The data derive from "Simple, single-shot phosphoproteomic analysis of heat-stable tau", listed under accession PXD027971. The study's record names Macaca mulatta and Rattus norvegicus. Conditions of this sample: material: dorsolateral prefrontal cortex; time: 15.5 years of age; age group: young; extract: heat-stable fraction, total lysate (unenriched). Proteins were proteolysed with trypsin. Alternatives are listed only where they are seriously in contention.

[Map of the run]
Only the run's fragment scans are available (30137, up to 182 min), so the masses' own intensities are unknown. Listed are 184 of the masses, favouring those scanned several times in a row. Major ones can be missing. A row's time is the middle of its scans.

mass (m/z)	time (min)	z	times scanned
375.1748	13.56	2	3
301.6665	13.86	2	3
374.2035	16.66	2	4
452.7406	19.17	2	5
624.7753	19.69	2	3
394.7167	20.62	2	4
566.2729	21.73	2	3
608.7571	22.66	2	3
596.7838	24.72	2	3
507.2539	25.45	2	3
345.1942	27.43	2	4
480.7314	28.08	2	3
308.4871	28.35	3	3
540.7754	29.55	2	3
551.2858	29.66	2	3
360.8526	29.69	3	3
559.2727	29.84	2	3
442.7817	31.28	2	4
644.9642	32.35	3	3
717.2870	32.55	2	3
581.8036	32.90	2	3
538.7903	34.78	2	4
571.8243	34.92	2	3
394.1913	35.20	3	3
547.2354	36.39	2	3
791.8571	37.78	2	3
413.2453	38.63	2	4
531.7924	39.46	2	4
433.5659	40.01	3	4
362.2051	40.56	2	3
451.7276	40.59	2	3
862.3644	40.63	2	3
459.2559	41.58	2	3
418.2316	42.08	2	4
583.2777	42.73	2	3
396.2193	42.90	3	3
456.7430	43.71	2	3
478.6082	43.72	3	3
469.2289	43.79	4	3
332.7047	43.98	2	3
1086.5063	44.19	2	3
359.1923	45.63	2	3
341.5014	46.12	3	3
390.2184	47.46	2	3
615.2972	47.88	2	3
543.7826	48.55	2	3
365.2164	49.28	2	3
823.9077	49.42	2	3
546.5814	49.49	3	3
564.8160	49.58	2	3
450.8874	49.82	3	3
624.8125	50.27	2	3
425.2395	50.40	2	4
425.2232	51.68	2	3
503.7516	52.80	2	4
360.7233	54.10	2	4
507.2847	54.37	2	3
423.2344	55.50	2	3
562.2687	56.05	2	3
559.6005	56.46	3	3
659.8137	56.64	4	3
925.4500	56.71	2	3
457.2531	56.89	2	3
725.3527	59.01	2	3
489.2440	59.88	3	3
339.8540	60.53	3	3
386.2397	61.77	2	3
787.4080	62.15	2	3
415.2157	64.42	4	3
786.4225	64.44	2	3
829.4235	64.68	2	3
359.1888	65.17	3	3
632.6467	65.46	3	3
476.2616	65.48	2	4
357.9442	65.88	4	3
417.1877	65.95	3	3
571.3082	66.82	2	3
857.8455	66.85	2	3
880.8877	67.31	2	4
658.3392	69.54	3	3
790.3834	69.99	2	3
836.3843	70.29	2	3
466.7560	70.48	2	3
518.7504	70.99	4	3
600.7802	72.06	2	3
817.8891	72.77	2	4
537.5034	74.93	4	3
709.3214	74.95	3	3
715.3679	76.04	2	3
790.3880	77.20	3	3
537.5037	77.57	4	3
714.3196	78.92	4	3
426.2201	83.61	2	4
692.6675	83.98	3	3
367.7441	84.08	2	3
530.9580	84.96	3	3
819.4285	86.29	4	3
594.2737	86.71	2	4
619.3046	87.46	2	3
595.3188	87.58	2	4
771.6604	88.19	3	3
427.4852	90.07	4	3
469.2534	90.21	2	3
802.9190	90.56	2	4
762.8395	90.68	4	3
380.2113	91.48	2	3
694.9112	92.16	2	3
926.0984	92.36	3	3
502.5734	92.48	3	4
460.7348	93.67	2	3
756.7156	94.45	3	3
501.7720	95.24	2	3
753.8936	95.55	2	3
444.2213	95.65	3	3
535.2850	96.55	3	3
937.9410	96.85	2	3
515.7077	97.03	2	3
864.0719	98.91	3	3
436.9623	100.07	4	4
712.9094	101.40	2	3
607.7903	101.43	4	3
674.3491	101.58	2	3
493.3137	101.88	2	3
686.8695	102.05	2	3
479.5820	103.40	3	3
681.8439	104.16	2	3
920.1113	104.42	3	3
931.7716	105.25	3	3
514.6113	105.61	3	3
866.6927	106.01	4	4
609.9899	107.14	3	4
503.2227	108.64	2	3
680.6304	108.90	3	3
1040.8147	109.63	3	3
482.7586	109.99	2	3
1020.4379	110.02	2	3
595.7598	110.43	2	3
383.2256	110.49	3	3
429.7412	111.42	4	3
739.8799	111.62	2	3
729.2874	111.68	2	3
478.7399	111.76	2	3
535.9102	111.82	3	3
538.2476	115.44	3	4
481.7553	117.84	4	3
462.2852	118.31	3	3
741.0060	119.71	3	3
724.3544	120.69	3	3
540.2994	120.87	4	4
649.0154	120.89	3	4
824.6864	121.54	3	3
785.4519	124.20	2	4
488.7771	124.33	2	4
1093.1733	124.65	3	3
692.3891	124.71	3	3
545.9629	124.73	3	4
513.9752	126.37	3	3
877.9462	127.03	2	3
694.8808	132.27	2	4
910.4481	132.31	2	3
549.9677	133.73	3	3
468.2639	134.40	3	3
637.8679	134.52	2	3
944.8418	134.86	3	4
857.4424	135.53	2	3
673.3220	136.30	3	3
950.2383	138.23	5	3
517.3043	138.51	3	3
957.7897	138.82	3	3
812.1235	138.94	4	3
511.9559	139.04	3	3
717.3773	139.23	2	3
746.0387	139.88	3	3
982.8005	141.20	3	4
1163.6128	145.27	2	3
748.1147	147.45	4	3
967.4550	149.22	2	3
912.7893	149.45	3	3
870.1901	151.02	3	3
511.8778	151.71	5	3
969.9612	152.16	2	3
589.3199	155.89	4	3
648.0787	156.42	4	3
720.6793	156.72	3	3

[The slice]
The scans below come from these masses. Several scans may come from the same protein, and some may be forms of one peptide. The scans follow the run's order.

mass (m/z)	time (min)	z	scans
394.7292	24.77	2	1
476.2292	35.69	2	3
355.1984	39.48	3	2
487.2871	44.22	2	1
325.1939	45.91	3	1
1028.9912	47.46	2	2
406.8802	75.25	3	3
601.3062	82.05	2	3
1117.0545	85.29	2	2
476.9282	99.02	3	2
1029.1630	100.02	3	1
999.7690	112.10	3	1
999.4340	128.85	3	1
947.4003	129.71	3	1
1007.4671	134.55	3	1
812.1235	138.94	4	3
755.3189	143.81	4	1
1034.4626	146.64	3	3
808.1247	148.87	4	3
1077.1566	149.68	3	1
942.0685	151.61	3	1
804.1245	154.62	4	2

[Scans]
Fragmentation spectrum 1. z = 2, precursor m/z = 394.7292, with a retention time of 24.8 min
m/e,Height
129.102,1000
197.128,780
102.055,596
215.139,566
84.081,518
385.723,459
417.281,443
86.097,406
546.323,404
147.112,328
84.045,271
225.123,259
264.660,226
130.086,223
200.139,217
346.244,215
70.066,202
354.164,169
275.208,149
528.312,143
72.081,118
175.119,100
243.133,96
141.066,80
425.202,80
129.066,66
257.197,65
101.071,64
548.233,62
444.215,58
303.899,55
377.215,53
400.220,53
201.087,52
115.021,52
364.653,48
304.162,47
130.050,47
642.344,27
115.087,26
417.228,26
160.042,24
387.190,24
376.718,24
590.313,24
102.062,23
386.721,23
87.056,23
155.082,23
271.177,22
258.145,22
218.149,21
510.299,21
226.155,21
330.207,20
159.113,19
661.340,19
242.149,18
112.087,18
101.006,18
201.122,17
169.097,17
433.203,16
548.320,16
Fragment annotation:
84.05  Imm-E-H2O
84.08  Imm-K-NH3
86.10  Imm-L/I
102.06  a1
129.10  y1-H2O
130.09  y1-NH3
147.11  y1
200.14  internal AK
201.09  internal EA
215.14  a2
225.12  b2-H2O
243.13  b2
257.20  y2-H2O
264.66  y5-H2O++
271.18  internal AAK
275.21  y2
330.21  y6++
346.24  y3
354.16  b3-H2O
385.72  prec-H2O++
400.22  internal EAAK
417.28  y4
425.20  b4-H2O
528.31  y5-H2O
546.32  y5
642.34  b6
Peptide candidates:
* ELEAAKK (confidence 0.99)
Protein: Protein kinase C and casein kinase substrate in neurons protein 1 (PACSIN1, G7MRS0) (or a close relative)

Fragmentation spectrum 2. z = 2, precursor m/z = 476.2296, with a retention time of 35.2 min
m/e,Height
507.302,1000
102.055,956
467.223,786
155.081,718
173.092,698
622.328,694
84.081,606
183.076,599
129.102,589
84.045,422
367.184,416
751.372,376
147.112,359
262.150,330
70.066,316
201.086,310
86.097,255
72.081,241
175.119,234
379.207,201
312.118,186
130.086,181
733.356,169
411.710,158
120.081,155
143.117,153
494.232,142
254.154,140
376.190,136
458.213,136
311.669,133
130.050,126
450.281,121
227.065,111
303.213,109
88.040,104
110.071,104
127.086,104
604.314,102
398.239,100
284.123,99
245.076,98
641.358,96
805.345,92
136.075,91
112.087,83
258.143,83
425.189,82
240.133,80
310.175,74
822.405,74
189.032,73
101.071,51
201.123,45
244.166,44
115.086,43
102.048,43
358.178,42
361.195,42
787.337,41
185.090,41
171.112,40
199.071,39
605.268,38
Fragment annotation:
84.05  Imm-E-H2O
84.08  Imm-K-NH3
88.04  Imm-D
102.06  a1
112.09  Imm-R-NH3
120.08  Imm-F
129.10  y1-H2O
130.09  y1-NH3
147.11  y1
173.09  a2
183.08  b2-H2O
201.09  b2
227.07  internal ED-H2O
245.08  internal ED
254.15  y4++
303.21  y2
311.67  y5++
312.12  b3-H2O
361.20  internal GFR
367.18  y6-H2O++
376.19  y6++
411.71  y7++
450.28  y3
467.22  prec-H2O++
507.30  y4
604.31  y5-H2O
622.33  y5
733.36  y6-H2O
751.37  y6
787.34  b7-H2O
805.35  b7
822.41  y7
Peptide candidates:
* EAEDGFRK (confidence 0.99)
Protein: Protein kinase C and casein kinase substrate in neurons protein 1 (PACSIN1, G7MRS0) (or a close relative)

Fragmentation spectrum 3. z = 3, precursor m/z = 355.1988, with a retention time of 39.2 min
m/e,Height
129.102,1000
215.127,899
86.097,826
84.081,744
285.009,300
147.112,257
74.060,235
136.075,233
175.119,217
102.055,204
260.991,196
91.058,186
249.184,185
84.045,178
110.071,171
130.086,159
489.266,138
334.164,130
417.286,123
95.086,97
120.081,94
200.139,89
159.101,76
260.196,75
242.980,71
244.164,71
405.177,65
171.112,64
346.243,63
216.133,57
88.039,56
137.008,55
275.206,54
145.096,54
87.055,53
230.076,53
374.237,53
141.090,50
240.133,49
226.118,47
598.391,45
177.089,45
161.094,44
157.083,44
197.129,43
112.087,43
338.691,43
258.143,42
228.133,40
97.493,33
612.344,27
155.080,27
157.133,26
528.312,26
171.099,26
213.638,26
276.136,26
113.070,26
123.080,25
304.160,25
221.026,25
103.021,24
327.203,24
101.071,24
Against scan 1, the neutral mass is about 275.13 Da heavier. Recurring here: that scan's y1, y2, y3 and y4.
Fragment annotation:
74.06  y1++
84.05  Imm-E-H2O
84.08  Imm-K-NH3
86.10  Imm-L/I
102.06  Imm-E
129.10  y1-H2O
130.09  y1-NH3
147.11  y1
275.21  y2
276.14  b2
346.24  y3
405.18  b3
417.29  y4
528.31  y5-H2O
Peptide candidates:
* M[Oxidation]KELEAAKK (confidence 0.99)
Protein: Protein kinase C and casein kinase substrate in neurons protein 1 (PACSIN1, G7MRS0)

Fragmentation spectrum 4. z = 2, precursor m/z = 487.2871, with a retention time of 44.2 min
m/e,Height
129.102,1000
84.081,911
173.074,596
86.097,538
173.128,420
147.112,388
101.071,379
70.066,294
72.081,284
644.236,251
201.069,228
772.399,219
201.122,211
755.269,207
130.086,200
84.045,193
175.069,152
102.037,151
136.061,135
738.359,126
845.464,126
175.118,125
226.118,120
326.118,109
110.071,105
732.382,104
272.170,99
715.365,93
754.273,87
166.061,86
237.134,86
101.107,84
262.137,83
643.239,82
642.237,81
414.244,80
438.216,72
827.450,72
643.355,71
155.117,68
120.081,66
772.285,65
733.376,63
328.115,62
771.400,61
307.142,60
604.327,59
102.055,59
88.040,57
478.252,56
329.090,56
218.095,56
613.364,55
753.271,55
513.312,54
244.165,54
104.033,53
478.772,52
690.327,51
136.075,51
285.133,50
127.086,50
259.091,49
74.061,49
Fragment annotation:
72.08  Imm-V
84.05  Imm-Q-NH3
84.08  Imm-K-NH3
86.10  Imm-L/I
88.04  Imm-D
101.07  Imm-Q
101.11  a1
129.10  y1-H2O
130.09  y1-NH3
147.11  y1
262.14  y2
478.77  prec-NH3++
604.33  y5
613.36  b5
715.37  y6-NH3
732.38  y6
827.45  b7
845.46  y7
Peptide candidates:
* KLQDKVDK (confidence 0.99)
Protein: Protein kinase C and casein kinase substrate in neurons protein 1 (PACSIN1, G7MRS0)

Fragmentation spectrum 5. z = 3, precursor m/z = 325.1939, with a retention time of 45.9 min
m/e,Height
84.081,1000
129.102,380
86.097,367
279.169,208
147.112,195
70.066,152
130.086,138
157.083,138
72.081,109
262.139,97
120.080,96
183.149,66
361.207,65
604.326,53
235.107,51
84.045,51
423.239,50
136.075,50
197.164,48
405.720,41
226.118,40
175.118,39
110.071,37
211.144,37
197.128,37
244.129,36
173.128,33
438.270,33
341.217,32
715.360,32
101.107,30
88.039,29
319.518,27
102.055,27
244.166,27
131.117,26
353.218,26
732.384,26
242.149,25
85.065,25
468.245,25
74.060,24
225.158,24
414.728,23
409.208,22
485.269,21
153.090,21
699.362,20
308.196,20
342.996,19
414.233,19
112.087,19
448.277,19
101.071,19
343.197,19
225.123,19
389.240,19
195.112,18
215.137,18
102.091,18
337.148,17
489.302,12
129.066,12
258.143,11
The same neutral mass as scan 4, at another charge, but 2 min later. The peaks in common include scan 4's y1, y2, y5 and y6.
Fragment annotation:
72.08  Imm-V
74.06  y1++
84.05  Imm-Q-NH3
84.08  Imm-K-NH3
86.10  Imm-L/I
88.04  Imm-D
101.07  Imm-Q
101.11  a1
129.10  y1-H2O
130.09  y1-NH3
147.11  y1
225.16  b2-NH3
244.13  y2-H2O
262.14  y2
319.52  prec-NH3+++
343.20  y3-H2O
353.22  b3-NH3
361.21  y3
405.72  b7-NH3++
414.23  b7++
414.73  y7-NH3++
423.24  y7++
468.25  b4-NH3
485.27  b4
489.30  y4
604.33  y5
715.36  y6-NH3
732.38  y6
Peptide candidates:
* KLQDKVDK (confidence 0.99)
Protein: Protein kinase C and casein kinase substrate in neurons protein 1 (PACSIN1, G7MRS0)

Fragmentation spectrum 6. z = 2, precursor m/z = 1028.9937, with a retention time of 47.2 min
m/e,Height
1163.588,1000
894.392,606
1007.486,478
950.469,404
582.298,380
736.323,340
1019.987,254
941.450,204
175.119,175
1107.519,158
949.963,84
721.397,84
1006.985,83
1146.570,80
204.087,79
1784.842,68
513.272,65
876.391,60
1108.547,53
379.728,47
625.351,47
Fragment annotation: no ion series assigned
Peptide candidates: none found

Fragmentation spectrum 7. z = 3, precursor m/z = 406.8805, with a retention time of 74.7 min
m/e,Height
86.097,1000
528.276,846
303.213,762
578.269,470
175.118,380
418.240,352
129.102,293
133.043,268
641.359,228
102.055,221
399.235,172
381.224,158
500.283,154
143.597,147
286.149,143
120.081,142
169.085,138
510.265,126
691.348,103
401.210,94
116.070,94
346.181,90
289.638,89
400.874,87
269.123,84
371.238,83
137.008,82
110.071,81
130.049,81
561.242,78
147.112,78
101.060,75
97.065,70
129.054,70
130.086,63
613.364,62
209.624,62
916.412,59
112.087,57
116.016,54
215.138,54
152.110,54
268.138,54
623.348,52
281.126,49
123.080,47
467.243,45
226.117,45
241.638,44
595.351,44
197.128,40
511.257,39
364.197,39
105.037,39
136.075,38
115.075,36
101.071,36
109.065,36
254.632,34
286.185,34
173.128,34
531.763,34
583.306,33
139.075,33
Fragment annotation:
86.10  Imm-L/I
102.06  a1
112.09  Imm-R-NH3
133.04  Imm-C(cam)
143.60  y2-NH3++
152.11  y2++
175.12  y1
209.62  y3++
268.14  b2-H2O
269.12  b2-NH3
281.13  y4-NH3++
286.15  b2
286.19  y2-NH3
289.64  y4++
303.21  y2
346.18  y5++
371.24  a3
381.22  b3-H2O
399.24  b3
400.87  prec-H2O+++
401.21  prec-H2O+++ isotope
418.24  y3
467.24  y7++
500.28  a4
510.27  b4-H2O
528.28  b4
561.24  y4-NH3
578.27  y4
613.36  a5
623.35  b5-H2O
641.36  b5
691.35  y5
916.41  b7
Peptide candidates:
* ERLELC[Carbamidomethyl]DKR (confidence 0.99)
Protein: Cytochrome b-c1 complex subunit 6 (EGK_00714, G7MGR1)

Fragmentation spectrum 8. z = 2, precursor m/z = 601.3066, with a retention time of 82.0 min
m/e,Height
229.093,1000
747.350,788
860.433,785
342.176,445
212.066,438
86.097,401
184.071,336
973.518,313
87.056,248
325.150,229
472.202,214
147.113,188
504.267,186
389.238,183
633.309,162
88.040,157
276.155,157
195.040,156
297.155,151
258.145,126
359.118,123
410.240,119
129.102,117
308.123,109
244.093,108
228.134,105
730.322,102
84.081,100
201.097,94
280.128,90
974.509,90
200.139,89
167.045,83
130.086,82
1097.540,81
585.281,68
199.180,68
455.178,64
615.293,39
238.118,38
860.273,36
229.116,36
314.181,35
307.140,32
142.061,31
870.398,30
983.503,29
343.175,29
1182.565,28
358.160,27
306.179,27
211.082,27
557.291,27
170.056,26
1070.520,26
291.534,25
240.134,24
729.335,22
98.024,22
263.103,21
Fragment annotation:
84.08  Imm-K-NH3
86.10  Imm-L/I
87.06  a1
88.04  Imm-D
129.10  y1-H2O
130.09  y1-NH3
147.11  y1
200.14  internal NL-CO
201.10  a2
211.08  b2-H2O
212.07  b2-NH3
228.13  internal NL
229.09  b2
229.12  internal DL
244.09  internal NE
258.15  y2-H2O
276.16  y2
314.18  a3
325.15  b3-NH3
342.18  b3
358.16  internal EDL
359.12  internal NED
389.24  y3
472.20  internal LNED
504.27  y4
615.29  y5-H2O
633.31  y5
729.34  y6-H2O
730.32  y6-NH3
747.35  y6
860.43  y7
973.52  y8
Peptide candidates:
* NNLLNEDLEK (confidence 0.99)
Protein: Protein kinase C and casein kinase substrate in neurons protein 1 (PACSIN1, G7MRS0)

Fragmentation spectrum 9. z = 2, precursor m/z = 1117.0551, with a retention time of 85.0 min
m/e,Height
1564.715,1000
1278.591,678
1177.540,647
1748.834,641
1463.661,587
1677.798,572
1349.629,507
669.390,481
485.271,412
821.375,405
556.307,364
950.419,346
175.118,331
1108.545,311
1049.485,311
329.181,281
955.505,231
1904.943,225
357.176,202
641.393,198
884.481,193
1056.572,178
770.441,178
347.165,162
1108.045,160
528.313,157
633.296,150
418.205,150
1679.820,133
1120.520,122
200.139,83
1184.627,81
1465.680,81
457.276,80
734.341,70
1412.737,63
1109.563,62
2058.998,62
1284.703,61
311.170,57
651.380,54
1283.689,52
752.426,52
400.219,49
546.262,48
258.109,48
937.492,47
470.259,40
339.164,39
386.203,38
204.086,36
Fragment annotation:
175.12  y1
200.14  b2
258.11  internal AEG
311.17  b3-H2O
329.18  b3
347.17  y3
357.18  internal AEGV
386.20  b4
400.22  internal ALTN
418.21  y4
457.28  a5
485.27  b5
528.31  a6
546.26  y5
556.31  b6
633.30  y6
641.39  a7
651.38  b7-H2O
669.39  b7
734.34  y7
752.43  b8-H2O
770.44  b8
821.38  y8
884.48  b9
950.42  y9
1049.49  y10
1056.57  b11
1108.05  prec-H2O++
1108.55  prec-NH3++
1120.52  y11
1177.54  y12
1184.63  b13
1278.59  y13
1283.69  b14
1284.70  b14 isotope
1349.63  y14
1412.74  b15
1463.66  y15
1564.72  y16
1677.80  y17
1748.83  y18
1904.94  y20
2059.00  b22
Peptide candidates:
* KAEGVALTNATGAVESTSQAGDR (confidence 0.99)
Protein: Protein kinase C and casein kinase substrate in neurons protein 1 (PACSIN1, G7MRS0)

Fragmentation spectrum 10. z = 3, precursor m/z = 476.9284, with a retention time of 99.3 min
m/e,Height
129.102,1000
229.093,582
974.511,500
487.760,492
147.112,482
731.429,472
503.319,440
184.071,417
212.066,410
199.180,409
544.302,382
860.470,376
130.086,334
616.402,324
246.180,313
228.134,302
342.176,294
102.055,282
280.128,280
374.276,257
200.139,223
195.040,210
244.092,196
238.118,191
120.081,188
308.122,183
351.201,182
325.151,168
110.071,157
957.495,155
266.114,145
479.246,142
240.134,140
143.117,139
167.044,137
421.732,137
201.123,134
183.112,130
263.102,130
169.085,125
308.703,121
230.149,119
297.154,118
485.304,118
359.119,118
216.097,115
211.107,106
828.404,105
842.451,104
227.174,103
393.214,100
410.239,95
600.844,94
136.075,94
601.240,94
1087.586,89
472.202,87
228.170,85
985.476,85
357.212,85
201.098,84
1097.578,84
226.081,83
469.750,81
Compared with scan 8, the neutral mass is about 227.16 Da heavier. Recurring here: scan 8's b2, b3 and y1. Shifted by that mass: that scan's y2 to 503.32 (y4 here), y3 to 616.40 (y5 here), y4 to 731.43 (y6 here), y5 to 860.47 (y7 here), y6 to 974.51 (y8 here).
Fragment annotation:
102.06  Imm-E
129.10  y1-H2O
130.09  y1-NH3
147.11  y1
199.18  internal LL-CO
200.14  internal NL-CO
201.10  a2
212.07  b2-NH3
216.10  internal NE-CO
226.08  internal NE-H2O
227.17  internal LL
228.13  internal NL
228.17  y2-H2O
229.09  b2
244.09  internal NE
246.18  y2
308.70  y5++
325.15  b3-NH3
342.18  b3
357.21  y6-H2O++
359.12  internal NED
374.28  y3
421.73  y7-H2O++
472.20  internal LNED
479.25  y8-NH3++
485.30  y4-H2O
487.76  y8++
503.32  y4
544.30  y9++
600.84  y10++
616.40  y5
731.43  y6
860.47  y7
957.50  y8-NH3
974.51  y8
Peptide candidates:
* NNLLNEDLEKVK (confidence 0.99)
Protein: Protein kinase C and casein kinase substrate in neurons protein 1 (PACSIN1, G7MRS0)

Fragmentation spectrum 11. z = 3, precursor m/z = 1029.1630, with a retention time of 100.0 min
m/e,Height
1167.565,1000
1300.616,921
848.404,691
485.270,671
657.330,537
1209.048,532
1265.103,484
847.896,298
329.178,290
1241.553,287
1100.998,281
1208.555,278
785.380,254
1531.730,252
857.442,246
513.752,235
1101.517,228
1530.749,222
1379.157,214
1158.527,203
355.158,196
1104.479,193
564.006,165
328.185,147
Fragment annotation:
329.18  b3
355.16  y6-NH3++
485.27  b5
513.75  y9++
1101.00  y22++
1208.56  y24++
1209.05  y24++ isotope
1265.10  y25++
1300.62  y26++
Peptide candidates:
* KAEGVALTNATGAVESTSQAGDRGSVSSYDR picked at isotope +1 (confidence 0.30)
* KAEGVALTN[Deamidated]ATGAVESTSQAGDRGSVSSYDR (confidence 0.20)
The extra dalton could be deamidation or an isotope peak.
Protein: Protein kinase C and casein kinase substrate in neurons protein 1 (PACSIN1, G7MRS0), if the peptide is right

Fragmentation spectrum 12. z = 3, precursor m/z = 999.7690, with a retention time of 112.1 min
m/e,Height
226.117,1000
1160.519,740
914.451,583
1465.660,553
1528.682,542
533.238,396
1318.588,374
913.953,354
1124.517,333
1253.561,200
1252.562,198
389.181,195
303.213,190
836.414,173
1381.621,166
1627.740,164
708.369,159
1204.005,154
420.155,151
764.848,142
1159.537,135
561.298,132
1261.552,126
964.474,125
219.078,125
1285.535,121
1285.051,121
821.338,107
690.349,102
Fragment annotation:
303.21  y2
389.18  internal PQY
561.30  y4
690.35  y5-H2O
708.37  y5
764.85  y11++
836.41  y6
964.47  y7
1124.52  y8
1252.56  y9
1253.56  y9 isotope
1285.05  y19++
1381.62  y10
1528.68  y11
1627.74  y12
Peptide candidates:
* TTPQYM[Oxidation]ENMEQVFEQC[Carbamidomethyl]QQFEEKR picked at isotope +1 (confidence 0.45)
* TTPQYMENM[Oxidation]EQVFEQC[Carbamidomethyl]QQFEEKR picked at isotope +1 (confidence 0.35)
* TTPQYM[Oxidation]EN[Deamidated]MEQVFEQC[Carbamidomethyl]QQFEEKR (confidence 0.15)
Protein: Protein kinase C and casein kinase substrate in neurons protein 1 (PACSIN1, G7MRS0)

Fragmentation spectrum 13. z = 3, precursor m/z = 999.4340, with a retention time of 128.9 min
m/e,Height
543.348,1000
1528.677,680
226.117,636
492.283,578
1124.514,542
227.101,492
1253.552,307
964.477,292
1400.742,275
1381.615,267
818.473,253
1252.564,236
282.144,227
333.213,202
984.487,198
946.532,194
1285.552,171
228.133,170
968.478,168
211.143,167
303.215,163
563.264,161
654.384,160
Fragment annotation:
282.14  b3-H2O
303.22  y2
964.48  y7
1124.51  y8
1252.56  y9
1381.62  y10
1528.68  y11
Peptide candidates:
* TTPQYM[Oxidation]ENMEQVFEQC[Carbamidomethyl]QQFEEKR (confidence 0.50)
* TTPQYMENM[Oxidation]EQVFEQC[Carbamidomethyl]QQFEEKR (confidence 0.35)
Positional isomers that this scan does not fully resolve.
Protein: Protein kinase C and casein kinase substrate in neurons protein 1 (PACSIN1, G7MRS0)
Further peaks fit a co-eluting peptide: VQPPSPLPSSIDSNSSPEEVQFQPIVSK, charge 3, m/z 998.51; its peaks: b2 228.13, y3 333.21, y5 543.35, y7 818.47, y8 946.53, y12 1400.74

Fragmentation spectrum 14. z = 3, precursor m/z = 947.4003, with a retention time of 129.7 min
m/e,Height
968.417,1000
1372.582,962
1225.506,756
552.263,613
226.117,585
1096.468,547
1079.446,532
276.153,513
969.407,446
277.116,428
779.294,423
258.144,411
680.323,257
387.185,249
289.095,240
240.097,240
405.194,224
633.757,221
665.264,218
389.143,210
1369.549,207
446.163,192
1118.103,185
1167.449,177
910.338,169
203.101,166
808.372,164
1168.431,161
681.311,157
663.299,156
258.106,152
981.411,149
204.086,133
Fragment annotation:
203.10  b2
226.12  internal PQ
240.10  internal EQ-H2O
258.11  internal EQ
258.14  y2-H2O
276.15  y2
277.12  internal FE
289.10  internal QC[Carbamidomethyl]
387.19  y3-H2O
405.19  y3
552.26  y4
663.30  y5-NH3
680.32  y5
779.29  internal PQYM[Oxidation]EN
808.37  y6
968.42  y7
981.41  b8
1079.45  y8-NH3
1096.47  y8
1225.51  y9
1369.55  b11
1372.58  y10
Peptide candidates:
* TTPQYM[Oxidation]ENMEQVFEQC[Carbamidomethyl]QQFEEK (confidence 0.55)
* TTPQYMENM[Oxidation]EQVFEQC[Carbamidomethyl]QQFEEK (confidence 0.40)
Positional isomers that this scan does not fully resolve.
Protein: Protein kinase C and casein kinase substrate in neurons protein 1 (PACSIN1, G7MRS0)

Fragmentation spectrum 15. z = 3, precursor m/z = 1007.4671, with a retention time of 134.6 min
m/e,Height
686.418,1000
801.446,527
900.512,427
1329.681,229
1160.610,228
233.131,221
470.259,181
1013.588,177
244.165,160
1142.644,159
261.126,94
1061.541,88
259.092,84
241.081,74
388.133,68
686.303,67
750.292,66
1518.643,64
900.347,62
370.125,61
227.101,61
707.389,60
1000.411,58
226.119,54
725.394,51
Fragment annotation:
227.10  internal PE
233.13  a2
241.08  internal EE-H2O
259.09  internal EE
261.13  b2
370.13  internal EEE-H2O
388.13  internal EEE
686.42  y6
750.29  b7
801.45  y7
900.51  y8
1013.59  y9
1142.64  y10
Peptide candidates:
* M[Oxidation]LTESGDPEKEEEEEEELVDPLTTVR (confidence 0.90)
Protein: Cytochrome b-c1 complex subunit 6 (EGK_00714, G7MGR1)

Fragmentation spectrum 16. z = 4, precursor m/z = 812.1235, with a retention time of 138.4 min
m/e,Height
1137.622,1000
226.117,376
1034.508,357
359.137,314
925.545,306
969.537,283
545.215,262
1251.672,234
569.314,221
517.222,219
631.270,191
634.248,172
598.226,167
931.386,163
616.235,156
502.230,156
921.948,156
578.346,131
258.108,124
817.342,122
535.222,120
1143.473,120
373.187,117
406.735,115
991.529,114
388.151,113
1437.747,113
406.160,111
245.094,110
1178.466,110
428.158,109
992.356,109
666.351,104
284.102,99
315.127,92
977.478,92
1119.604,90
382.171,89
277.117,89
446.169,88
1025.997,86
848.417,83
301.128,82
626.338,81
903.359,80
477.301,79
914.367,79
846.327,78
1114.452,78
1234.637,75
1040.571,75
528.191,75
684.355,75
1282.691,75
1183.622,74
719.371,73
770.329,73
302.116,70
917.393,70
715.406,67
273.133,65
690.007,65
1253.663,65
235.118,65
Fragment annotation:
226.12  internal PQ
235.12  internal PH
245.09  internal M[Oxidation]P
258.11  b3-H2O
273.13  internal NW-CO
277.12  internal FE
301.13  internal NW
302.12  internal PGM[Oxidation]
315.13  b4-H2O
359.14  internal PM[Oxidation]N
373.19  internal PQF
388.15  internal FEE-H2O
406.16  internal FEE
406.74  y7++
477.30  y4
502.23  internal PQFE
545.22  internal PM[Oxidation]NW
569.31  y10++
578.35  y5
616.24  b7-H2O
626.34  y11++
631.27  internal PQFEE
634.25  b7
666.35  internal PHTTTK
690.01  y17+++
715.41  y6
719.37  y12++
770.33  internal PM[Oxidation]NWPQ
848.42  y14++
921.95  y15++
925.55  y8
977.48  y16-NH3++
1026.00  y17-NH3++
1034.51  y17++
1040.57  y9
1114.45  b11-CH4SO
1119.60  y10-H2O
1137.62  y10
1178.47  b11
1234.64  y11-NH3
1251.67  y11
1437.75  y12
Peptide candidates:
* STSGPGM[Oxidation]PM[Oxidation]NWPQFEEWNPDLPHTTTKK (confidence 0.90)
Protein: Protein kinase C and casein kinase substrate in neurons protein 1 (PACSIN1, G7MRS0)

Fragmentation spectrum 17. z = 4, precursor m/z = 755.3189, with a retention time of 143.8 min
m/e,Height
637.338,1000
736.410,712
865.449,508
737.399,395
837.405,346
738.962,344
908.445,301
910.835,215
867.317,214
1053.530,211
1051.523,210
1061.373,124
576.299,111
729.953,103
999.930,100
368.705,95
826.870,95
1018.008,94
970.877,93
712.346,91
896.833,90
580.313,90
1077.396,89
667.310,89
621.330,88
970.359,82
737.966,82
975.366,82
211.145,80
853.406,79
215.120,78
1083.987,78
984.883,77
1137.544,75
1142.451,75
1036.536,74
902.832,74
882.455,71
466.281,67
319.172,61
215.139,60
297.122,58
Fragment annotation:
319.17  y5++
368.71  y6++
466.28  y3
580.31  y4
637.34  y5
736.41  y6
865.45  y7
1051.52  y8
1061.37  b10
Peptide candidates:
* SGSYDEAS[Phospho]LAPEETTDSFWEVGNYKR (confidence 0.20)
* SGSY[Phospho]DEASLAPEETTDSFWEVGNYKR (confidence 0.20)
* SGS[Phospho]YDEASLAPEETTDSFWEVGNYKR (confidence 0.20)
* S[Phospho]GSYDEASLAPEETTDSFWEVGNYKR (confidence 0.20)
Positional isomers that this scan does not fully resolve.
Protein: Protein kinase C and casein kinase substrate in neurons protein 1 (PACSIN1, G7MRS0)

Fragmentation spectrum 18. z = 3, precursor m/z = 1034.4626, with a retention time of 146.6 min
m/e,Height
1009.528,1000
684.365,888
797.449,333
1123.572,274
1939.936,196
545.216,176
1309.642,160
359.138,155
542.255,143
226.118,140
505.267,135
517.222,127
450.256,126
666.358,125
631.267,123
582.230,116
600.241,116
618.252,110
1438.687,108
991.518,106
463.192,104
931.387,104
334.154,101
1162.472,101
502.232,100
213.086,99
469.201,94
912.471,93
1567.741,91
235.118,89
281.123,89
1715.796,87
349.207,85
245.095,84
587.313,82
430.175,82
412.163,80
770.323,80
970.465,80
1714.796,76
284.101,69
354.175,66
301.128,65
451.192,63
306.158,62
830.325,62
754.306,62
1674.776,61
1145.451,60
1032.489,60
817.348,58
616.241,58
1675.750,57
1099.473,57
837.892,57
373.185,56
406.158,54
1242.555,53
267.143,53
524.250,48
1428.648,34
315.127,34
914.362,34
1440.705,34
Fragment annotation:
213.09  internal PD
226.12  internal PQ
235.12  internal PH
245.10  internal PM[Oxidation]
301.13  internal NW
315.13  b4-H2O
349.21  y3
359.14  internal PM[Oxidation]N
373.19  internal PQF
406.16  internal FEE
450.26  y4
469.20  b6-H2O
505.27  y9++
545.22  internal PM[Oxidation]NW
587.31  y5
600.24  b7-H2O
618.25  b7
631.27  internal PQFEE
666.36  y6-H2O
684.37  y6
770.32  internal PM[Oxidation]NWPQ
797.45  y7
817.35  internal PQFEEW
912.47  y8
970.47  y16++
991.52  y9-H2O
1009.53  y9
1123.57  y10
1145.45  b11-NH3
1162.47  b11
1242.56  y20++
1309.64  y11
1438.69  y12
1567.74  y13
1714.80  y14
1715.80  y14 isotope
1939.94  y16
Peptide candidates:
* STSGPGMPM[Oxidation]NWPQFEEWNPDLPHTTTK (confidence 0.98)
Protein: Protein kinase C and casein kinase substrate in neurons protein 1 (PACSIN1, G7MRS0)

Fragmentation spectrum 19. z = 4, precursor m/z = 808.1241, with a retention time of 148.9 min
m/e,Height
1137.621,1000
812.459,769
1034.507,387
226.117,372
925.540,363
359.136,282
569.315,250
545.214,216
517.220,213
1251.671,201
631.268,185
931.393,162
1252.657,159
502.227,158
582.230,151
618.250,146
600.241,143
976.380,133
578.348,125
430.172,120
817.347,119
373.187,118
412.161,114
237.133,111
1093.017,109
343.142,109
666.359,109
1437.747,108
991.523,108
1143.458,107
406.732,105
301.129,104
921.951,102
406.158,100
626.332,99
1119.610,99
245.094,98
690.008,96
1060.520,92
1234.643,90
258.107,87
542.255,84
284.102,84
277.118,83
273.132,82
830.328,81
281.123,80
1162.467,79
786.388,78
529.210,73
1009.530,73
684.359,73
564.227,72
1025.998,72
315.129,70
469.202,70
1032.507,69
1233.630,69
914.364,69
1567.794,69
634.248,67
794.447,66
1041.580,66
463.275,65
Relative to scan 16, this peptide measures about 16.00 Da lighter. Recurring here: that scan's y10, y10++, y11, y11++, y12, y15++, y17++ and y17+++. Moved by the same mass: scan 16's b7 to 618.25, b11 to 1162.47.
Fragment annotation:
226.12  internal PQ
245.09  internal PM[Oxidation]
258.11  b3-H2O
273.13  internal NW-CO
277.12  internal FE
301.13  internal NW
315.13  b4-H2O
343.14  internal GPGM
359.14  internal PM[Oxidation]N
373.19  internal PQF
406.16  internal FEE
406.73  y7++
412.16  internal EWN-H2O
430.17  internal EWN
463.28  y8++
469.20  b6-H2O
502.23  internal PQFE
545.21  internal PM[Oxidation]NW
569.32  y10++
578.35  y5
600.24  b7-H2O
618.25  b7
626.33  y11++
631.27  internal PQFEE
690.01  y17+++
794.45  y7-H2O
812.46  y7
817.35  internal PQFEEW
921.95  y15++
925.54  y8
976.38  b10
1026.00  y17-NH3++
1034.51  y17++
1119.61  y10-H2O
1137.62  y10
1162.47  b11
1234.64  y11-NH3
1251.67  y11
1437.75  y12
Peptide candidates:
* STSGPGMPM[Oxidation]NWPQFEEWNPDLPHTTTKK (confidence 0.85)
Protein: Protein kinase C and casein kinase substrate in neurons protein 1 (PACSIN1, G7MRS0)

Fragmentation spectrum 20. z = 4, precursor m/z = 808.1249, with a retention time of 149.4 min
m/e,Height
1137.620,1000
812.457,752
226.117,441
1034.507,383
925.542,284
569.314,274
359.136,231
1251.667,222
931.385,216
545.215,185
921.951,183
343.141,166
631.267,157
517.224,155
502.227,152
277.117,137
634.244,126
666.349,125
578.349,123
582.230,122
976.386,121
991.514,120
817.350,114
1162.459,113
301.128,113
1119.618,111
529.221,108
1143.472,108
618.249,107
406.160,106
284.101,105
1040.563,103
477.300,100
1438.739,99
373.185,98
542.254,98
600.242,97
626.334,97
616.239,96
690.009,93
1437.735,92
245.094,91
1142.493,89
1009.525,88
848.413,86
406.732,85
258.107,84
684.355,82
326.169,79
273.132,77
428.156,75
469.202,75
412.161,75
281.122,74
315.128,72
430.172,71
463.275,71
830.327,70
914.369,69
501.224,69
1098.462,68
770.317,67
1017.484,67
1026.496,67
The same precursor as scan 19. A modification may sit on another residue here, which would move the fragments between the two sites. Shared peaks include that scan's y10, y10++, y11, y11++, y12, y15++, y17++ and y17+++.
Fragment annotation:
226.12  internal PQ
245.09  internal M[Oxidation]P
258.11  b3-H2O
273.13  internal NW-CO
277.12  internal FE
301.13  internal NW
315.13  b4-H2O
326.17  internal PDL
343.14  internal PMN
359.14  internal GPGM[Oxidation]
373.19  internal PQF
406.16  internal FEE
406.73  y7++
412.16  internal EWN-H2O
430.17  internal EWN
463.28  y8++
469.20  b6-H2O
477.30  y4
502.23  internal PQFE
529.22  internal PMNW
569.31  y10++
578.35  y5
616.24  b7-H2O
626.33  y11++
631.27  internal PQFEE
634.24  b7
666.35  internal PHTTTK
690.01  y17+++
812.46  y7
817.35  internal PQFEEW
848.41  y14++
921.95  y15++
925.54  y8
976.39  b10
1034.51  y17++
1040.56  y9
1098.46  b11-CH4SO
1119.62  y10-H2O
1137.62  y10
1162.46  b11
1251.67  y11
1437.74  y12
1438.74  y12 isotope
Peptide candidates:
* STSGPGM[Oxidation]PMNWPQFEEWNPDLPHTTTKK (confidence 0.50)
* STSGPGMPM[Oxidation]NWPQFEEWNPDLPHTTTKK (confidence 0.40)
Positional isomers that this scan does not fully resolve.
Protein: Protein kinase C and casein kinase substrate in neurons protein 1 (PACSIN1, G7MRS0)

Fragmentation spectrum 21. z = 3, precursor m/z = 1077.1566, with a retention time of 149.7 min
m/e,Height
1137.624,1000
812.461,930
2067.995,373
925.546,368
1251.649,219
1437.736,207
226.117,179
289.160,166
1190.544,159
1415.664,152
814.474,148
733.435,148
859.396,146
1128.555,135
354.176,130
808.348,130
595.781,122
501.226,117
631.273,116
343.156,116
Fragment annotation:
226.12  internal PQ
631.27  internal PQFEE
812.46  y7
925.55  y8
1137.62  y10
1251.65  y11
1437.74  y12
2068.00  y17
Peptide candidates:
* STSGPGMPM[Oxidation]NWPQFEEWNPDLPHTTTKK (confidence 0.30)
* STSGPGM[Oxidation]PMNWPQFEEWNPDLPHTTTKK (confidence 0.30)
Positional isomers that this scan does not fully resolve.
Protein: Protein kinase C and casein kinase substrate in neurons protein 1 (PACSIN1, G7MRS0), if the peptide is right

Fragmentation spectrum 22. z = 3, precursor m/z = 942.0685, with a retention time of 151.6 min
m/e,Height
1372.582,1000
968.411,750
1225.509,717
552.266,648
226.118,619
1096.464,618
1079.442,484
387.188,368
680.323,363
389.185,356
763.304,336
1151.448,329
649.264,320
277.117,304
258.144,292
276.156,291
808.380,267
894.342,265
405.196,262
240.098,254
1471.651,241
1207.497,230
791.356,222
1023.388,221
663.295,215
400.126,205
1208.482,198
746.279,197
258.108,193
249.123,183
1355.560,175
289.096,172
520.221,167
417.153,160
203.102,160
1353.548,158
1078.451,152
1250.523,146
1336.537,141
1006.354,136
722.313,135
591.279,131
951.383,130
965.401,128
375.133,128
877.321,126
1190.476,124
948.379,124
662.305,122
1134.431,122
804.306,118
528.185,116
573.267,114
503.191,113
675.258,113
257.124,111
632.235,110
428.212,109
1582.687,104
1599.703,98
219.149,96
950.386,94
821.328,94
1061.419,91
Fragment annotation:
203.10  b2
226.12  internal PQ
240.10  internal EQ-H2O
249.12  internal FE-CO
257.12  internal QQ
258.11  internal EQ
258.14  y2-H2O
276.16  y2
277.12  internal FE
289.10  internal QC[Carbamidomethyl]
375.13  internal MEN
387.19  y3-H2O
405.20  y3
417.15  internal QC[Carbamidomethyl]Q
428.21  b4
503.19  internal NMEQ
520.22  internal PQYM
552.27  y4
573.27  b5-H2O
591.28  b5
649.26  internal PQYME
662.31  y5-H2O
663.30  y5-NH3
680.32  y5
722.31  b6
763.30  internal PQYMEN
791.36  y6-NH3
808.38  y6
948.38  b8-NH3
950.39  y7-H2O
951.38  y7-NH3
965.40  b8
968.41  y7
1078.45  b9-H2O
1079.44  y8-NH3
1190.48  y18-NH3++
1336.54  b11-NH3
1353.55  b11
1355.56  y10-NH3
1372.58  y10
1471.65  y11
1599.70  b13
Peptide candidates:
* TTPQYMENMEQVFEQC[Carbamidomethyl]QQFEEK (confidence 0.99)
Protein: Protein kinase C and casein kinase substrate in neurons protein 1 (PACSIN1, G7MRS0)

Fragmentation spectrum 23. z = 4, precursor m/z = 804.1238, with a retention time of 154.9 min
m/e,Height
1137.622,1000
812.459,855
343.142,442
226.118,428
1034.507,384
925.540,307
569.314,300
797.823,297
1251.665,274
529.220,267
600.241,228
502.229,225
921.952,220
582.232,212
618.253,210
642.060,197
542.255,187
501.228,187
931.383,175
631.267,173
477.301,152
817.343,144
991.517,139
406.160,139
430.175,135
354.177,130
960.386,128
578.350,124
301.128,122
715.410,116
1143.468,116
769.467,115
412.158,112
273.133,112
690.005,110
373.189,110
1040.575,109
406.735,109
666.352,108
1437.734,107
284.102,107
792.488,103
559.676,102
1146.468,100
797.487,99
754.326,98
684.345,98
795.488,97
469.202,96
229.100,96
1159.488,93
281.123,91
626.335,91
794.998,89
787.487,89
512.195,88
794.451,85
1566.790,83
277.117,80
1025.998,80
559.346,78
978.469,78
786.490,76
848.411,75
Relative to scan 19, this peptide measures about 16.00 Da lighter. Recurring here: scan 19's y10, y10++, y11, y11++, y12, y15++, y17++ and y17+++. Moved by the same mass: that scan's b10 to 960.39, b11 to 1146.47.
Fragment annotation:
226.12  internal PQ
229.10  internal MP
273.13  internal NW-CO
277.12  internal FE
301.13  internal NW
343.14  internal PMN
373.19  internal PQF
406.16  internal FEE
406.74  y7++
469.20  b6-H2O
477.30  y4
502.23  internal PQFE
529.22  internal PMNW
569.31  y10++
578.35  y5
600.24  b7-H2O
618.25  b7
626.34  y11++
631.27  internal PQFEE
666.35  internal PHTTTK
690.01  y17+++
715.41  y6
794.45  y7-H2O
812.46  y7
817.34  internal PQFEEW
848.41  y14++
921.95  y15++
925.54  y8
960.39  b10
1026.00  y17-NH3++
1034.51  y17++
1040.58  y9
1137.62  y10
1146.47  b11
1251.67  y11
1437.73  y12
1566.79  y13
Peptide candidates:
* STSGPGMPMNWPQFEEWNPDLPHTTTKK (confidence 0.99)
Protein: Protein kinase C and casein kinase substrate in neurons protein 1 (PACSIN1, G7MRS0)

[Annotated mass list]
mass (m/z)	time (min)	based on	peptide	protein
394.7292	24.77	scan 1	ELEAAKK	PACSIN1 (or a close relative)
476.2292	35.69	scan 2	EAEDGFRK	PACSIN1 (or a close relative)
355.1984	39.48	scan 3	M[Oxidation]KELEAAKK	PACSIN1
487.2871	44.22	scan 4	KLQDKVDK	PACSIN1
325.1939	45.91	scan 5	KLQDKVDK	PACSIN1
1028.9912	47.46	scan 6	unknown	-
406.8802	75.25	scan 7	ERLELC[Carbamidomethyl]DKR	Cytochrome b-c1 complex subunit 6 (G7MGR1)
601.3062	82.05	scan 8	NNLLNEDLEK	PACSIN1
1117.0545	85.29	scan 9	KAEGVALTNATGAVESTSQAGDR	PACSIN1
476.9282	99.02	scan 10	NNLLNEDLEKVK	PACSIN1
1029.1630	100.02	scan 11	KAEGVALTNATGAVESTSQAGDRGSVSSYDR picked at isotope +1 (only a guess)	PACSIN1, if the peptide is right
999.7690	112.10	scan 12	TTPQYM[Oxidation]ENMEQVFEQC[Carbamidomethyl]QQFEEKR picked at isotope +1 (modification uncertain)	PACSIN1
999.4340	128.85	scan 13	TTPQYM[Oxidation]ENMEQVFEQC[Carbamidomethyl]QQFEEKR (site uncertain)	PACSIN1
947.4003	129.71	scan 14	TTPQYM[Oxidation]ENMEQVFEQC[Carbamidomethyl]QQFEEK (site uncertain)	PACSIN1
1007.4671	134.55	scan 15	M[Oxidation]LTESGDPEKEEEEEEELVDPLTTVR	Cytochrome b-c1 complex subunit 6 (G7MGR1)
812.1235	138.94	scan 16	STSGPGM[Oxidation]PM[Oxidation]NWPQFEEWNPDLPHTTTKK	PACSIN1
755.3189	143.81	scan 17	SGSYDEAS[Phospho]LAPEETTDSFWEVGNYKR (site uncertain)	PACSIN1
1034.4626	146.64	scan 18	STSGPGMPM[Oxidation]NWPQFEEWNPDLPHTTTK	PACSIN1
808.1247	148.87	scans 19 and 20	STSGPGMPM[Oxidation]NWPQFEEWNPDLPHTTTKK	PACSIN1
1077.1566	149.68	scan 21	STSGPGMPM[Oxidation]NWPQFEEWNPDLPHTTTKK (only a guess)	PACSIN1, if the peptide is right
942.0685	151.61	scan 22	TTPQYMENMEQVFEQC[Carbamidomethyl]QQFEEK	PACSIN1
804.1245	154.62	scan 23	STSGPGMPMNWPQFEEWNPDLPHTTTKK	PACSIN1

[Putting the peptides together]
- Scans 1, 2, 3, 4, 5, 8, 9, 10, 12, 13, 14, 16, 17, 18, 19, 20, 22 and 23: 12 peptides of Protein kinase C and casein kinase substrate in neurons protein 1 (PACSIN1, G7MRS0). These scans cover residues 2-27, 103-114, 134-141, 150-158, 190-197, 219-241, 289-316 and 322-344 of its 444 residues. 2 of the peptides could also come from a close relative. Scans 11 and 21 may belong here too.
- Scans 7 and 15: 2 peptides of Cytochrome b-c1 complex subunit 6 (EGK_00714, G7MGR1). These scans cover residues 9-34 and 48-56 of its 91 residues.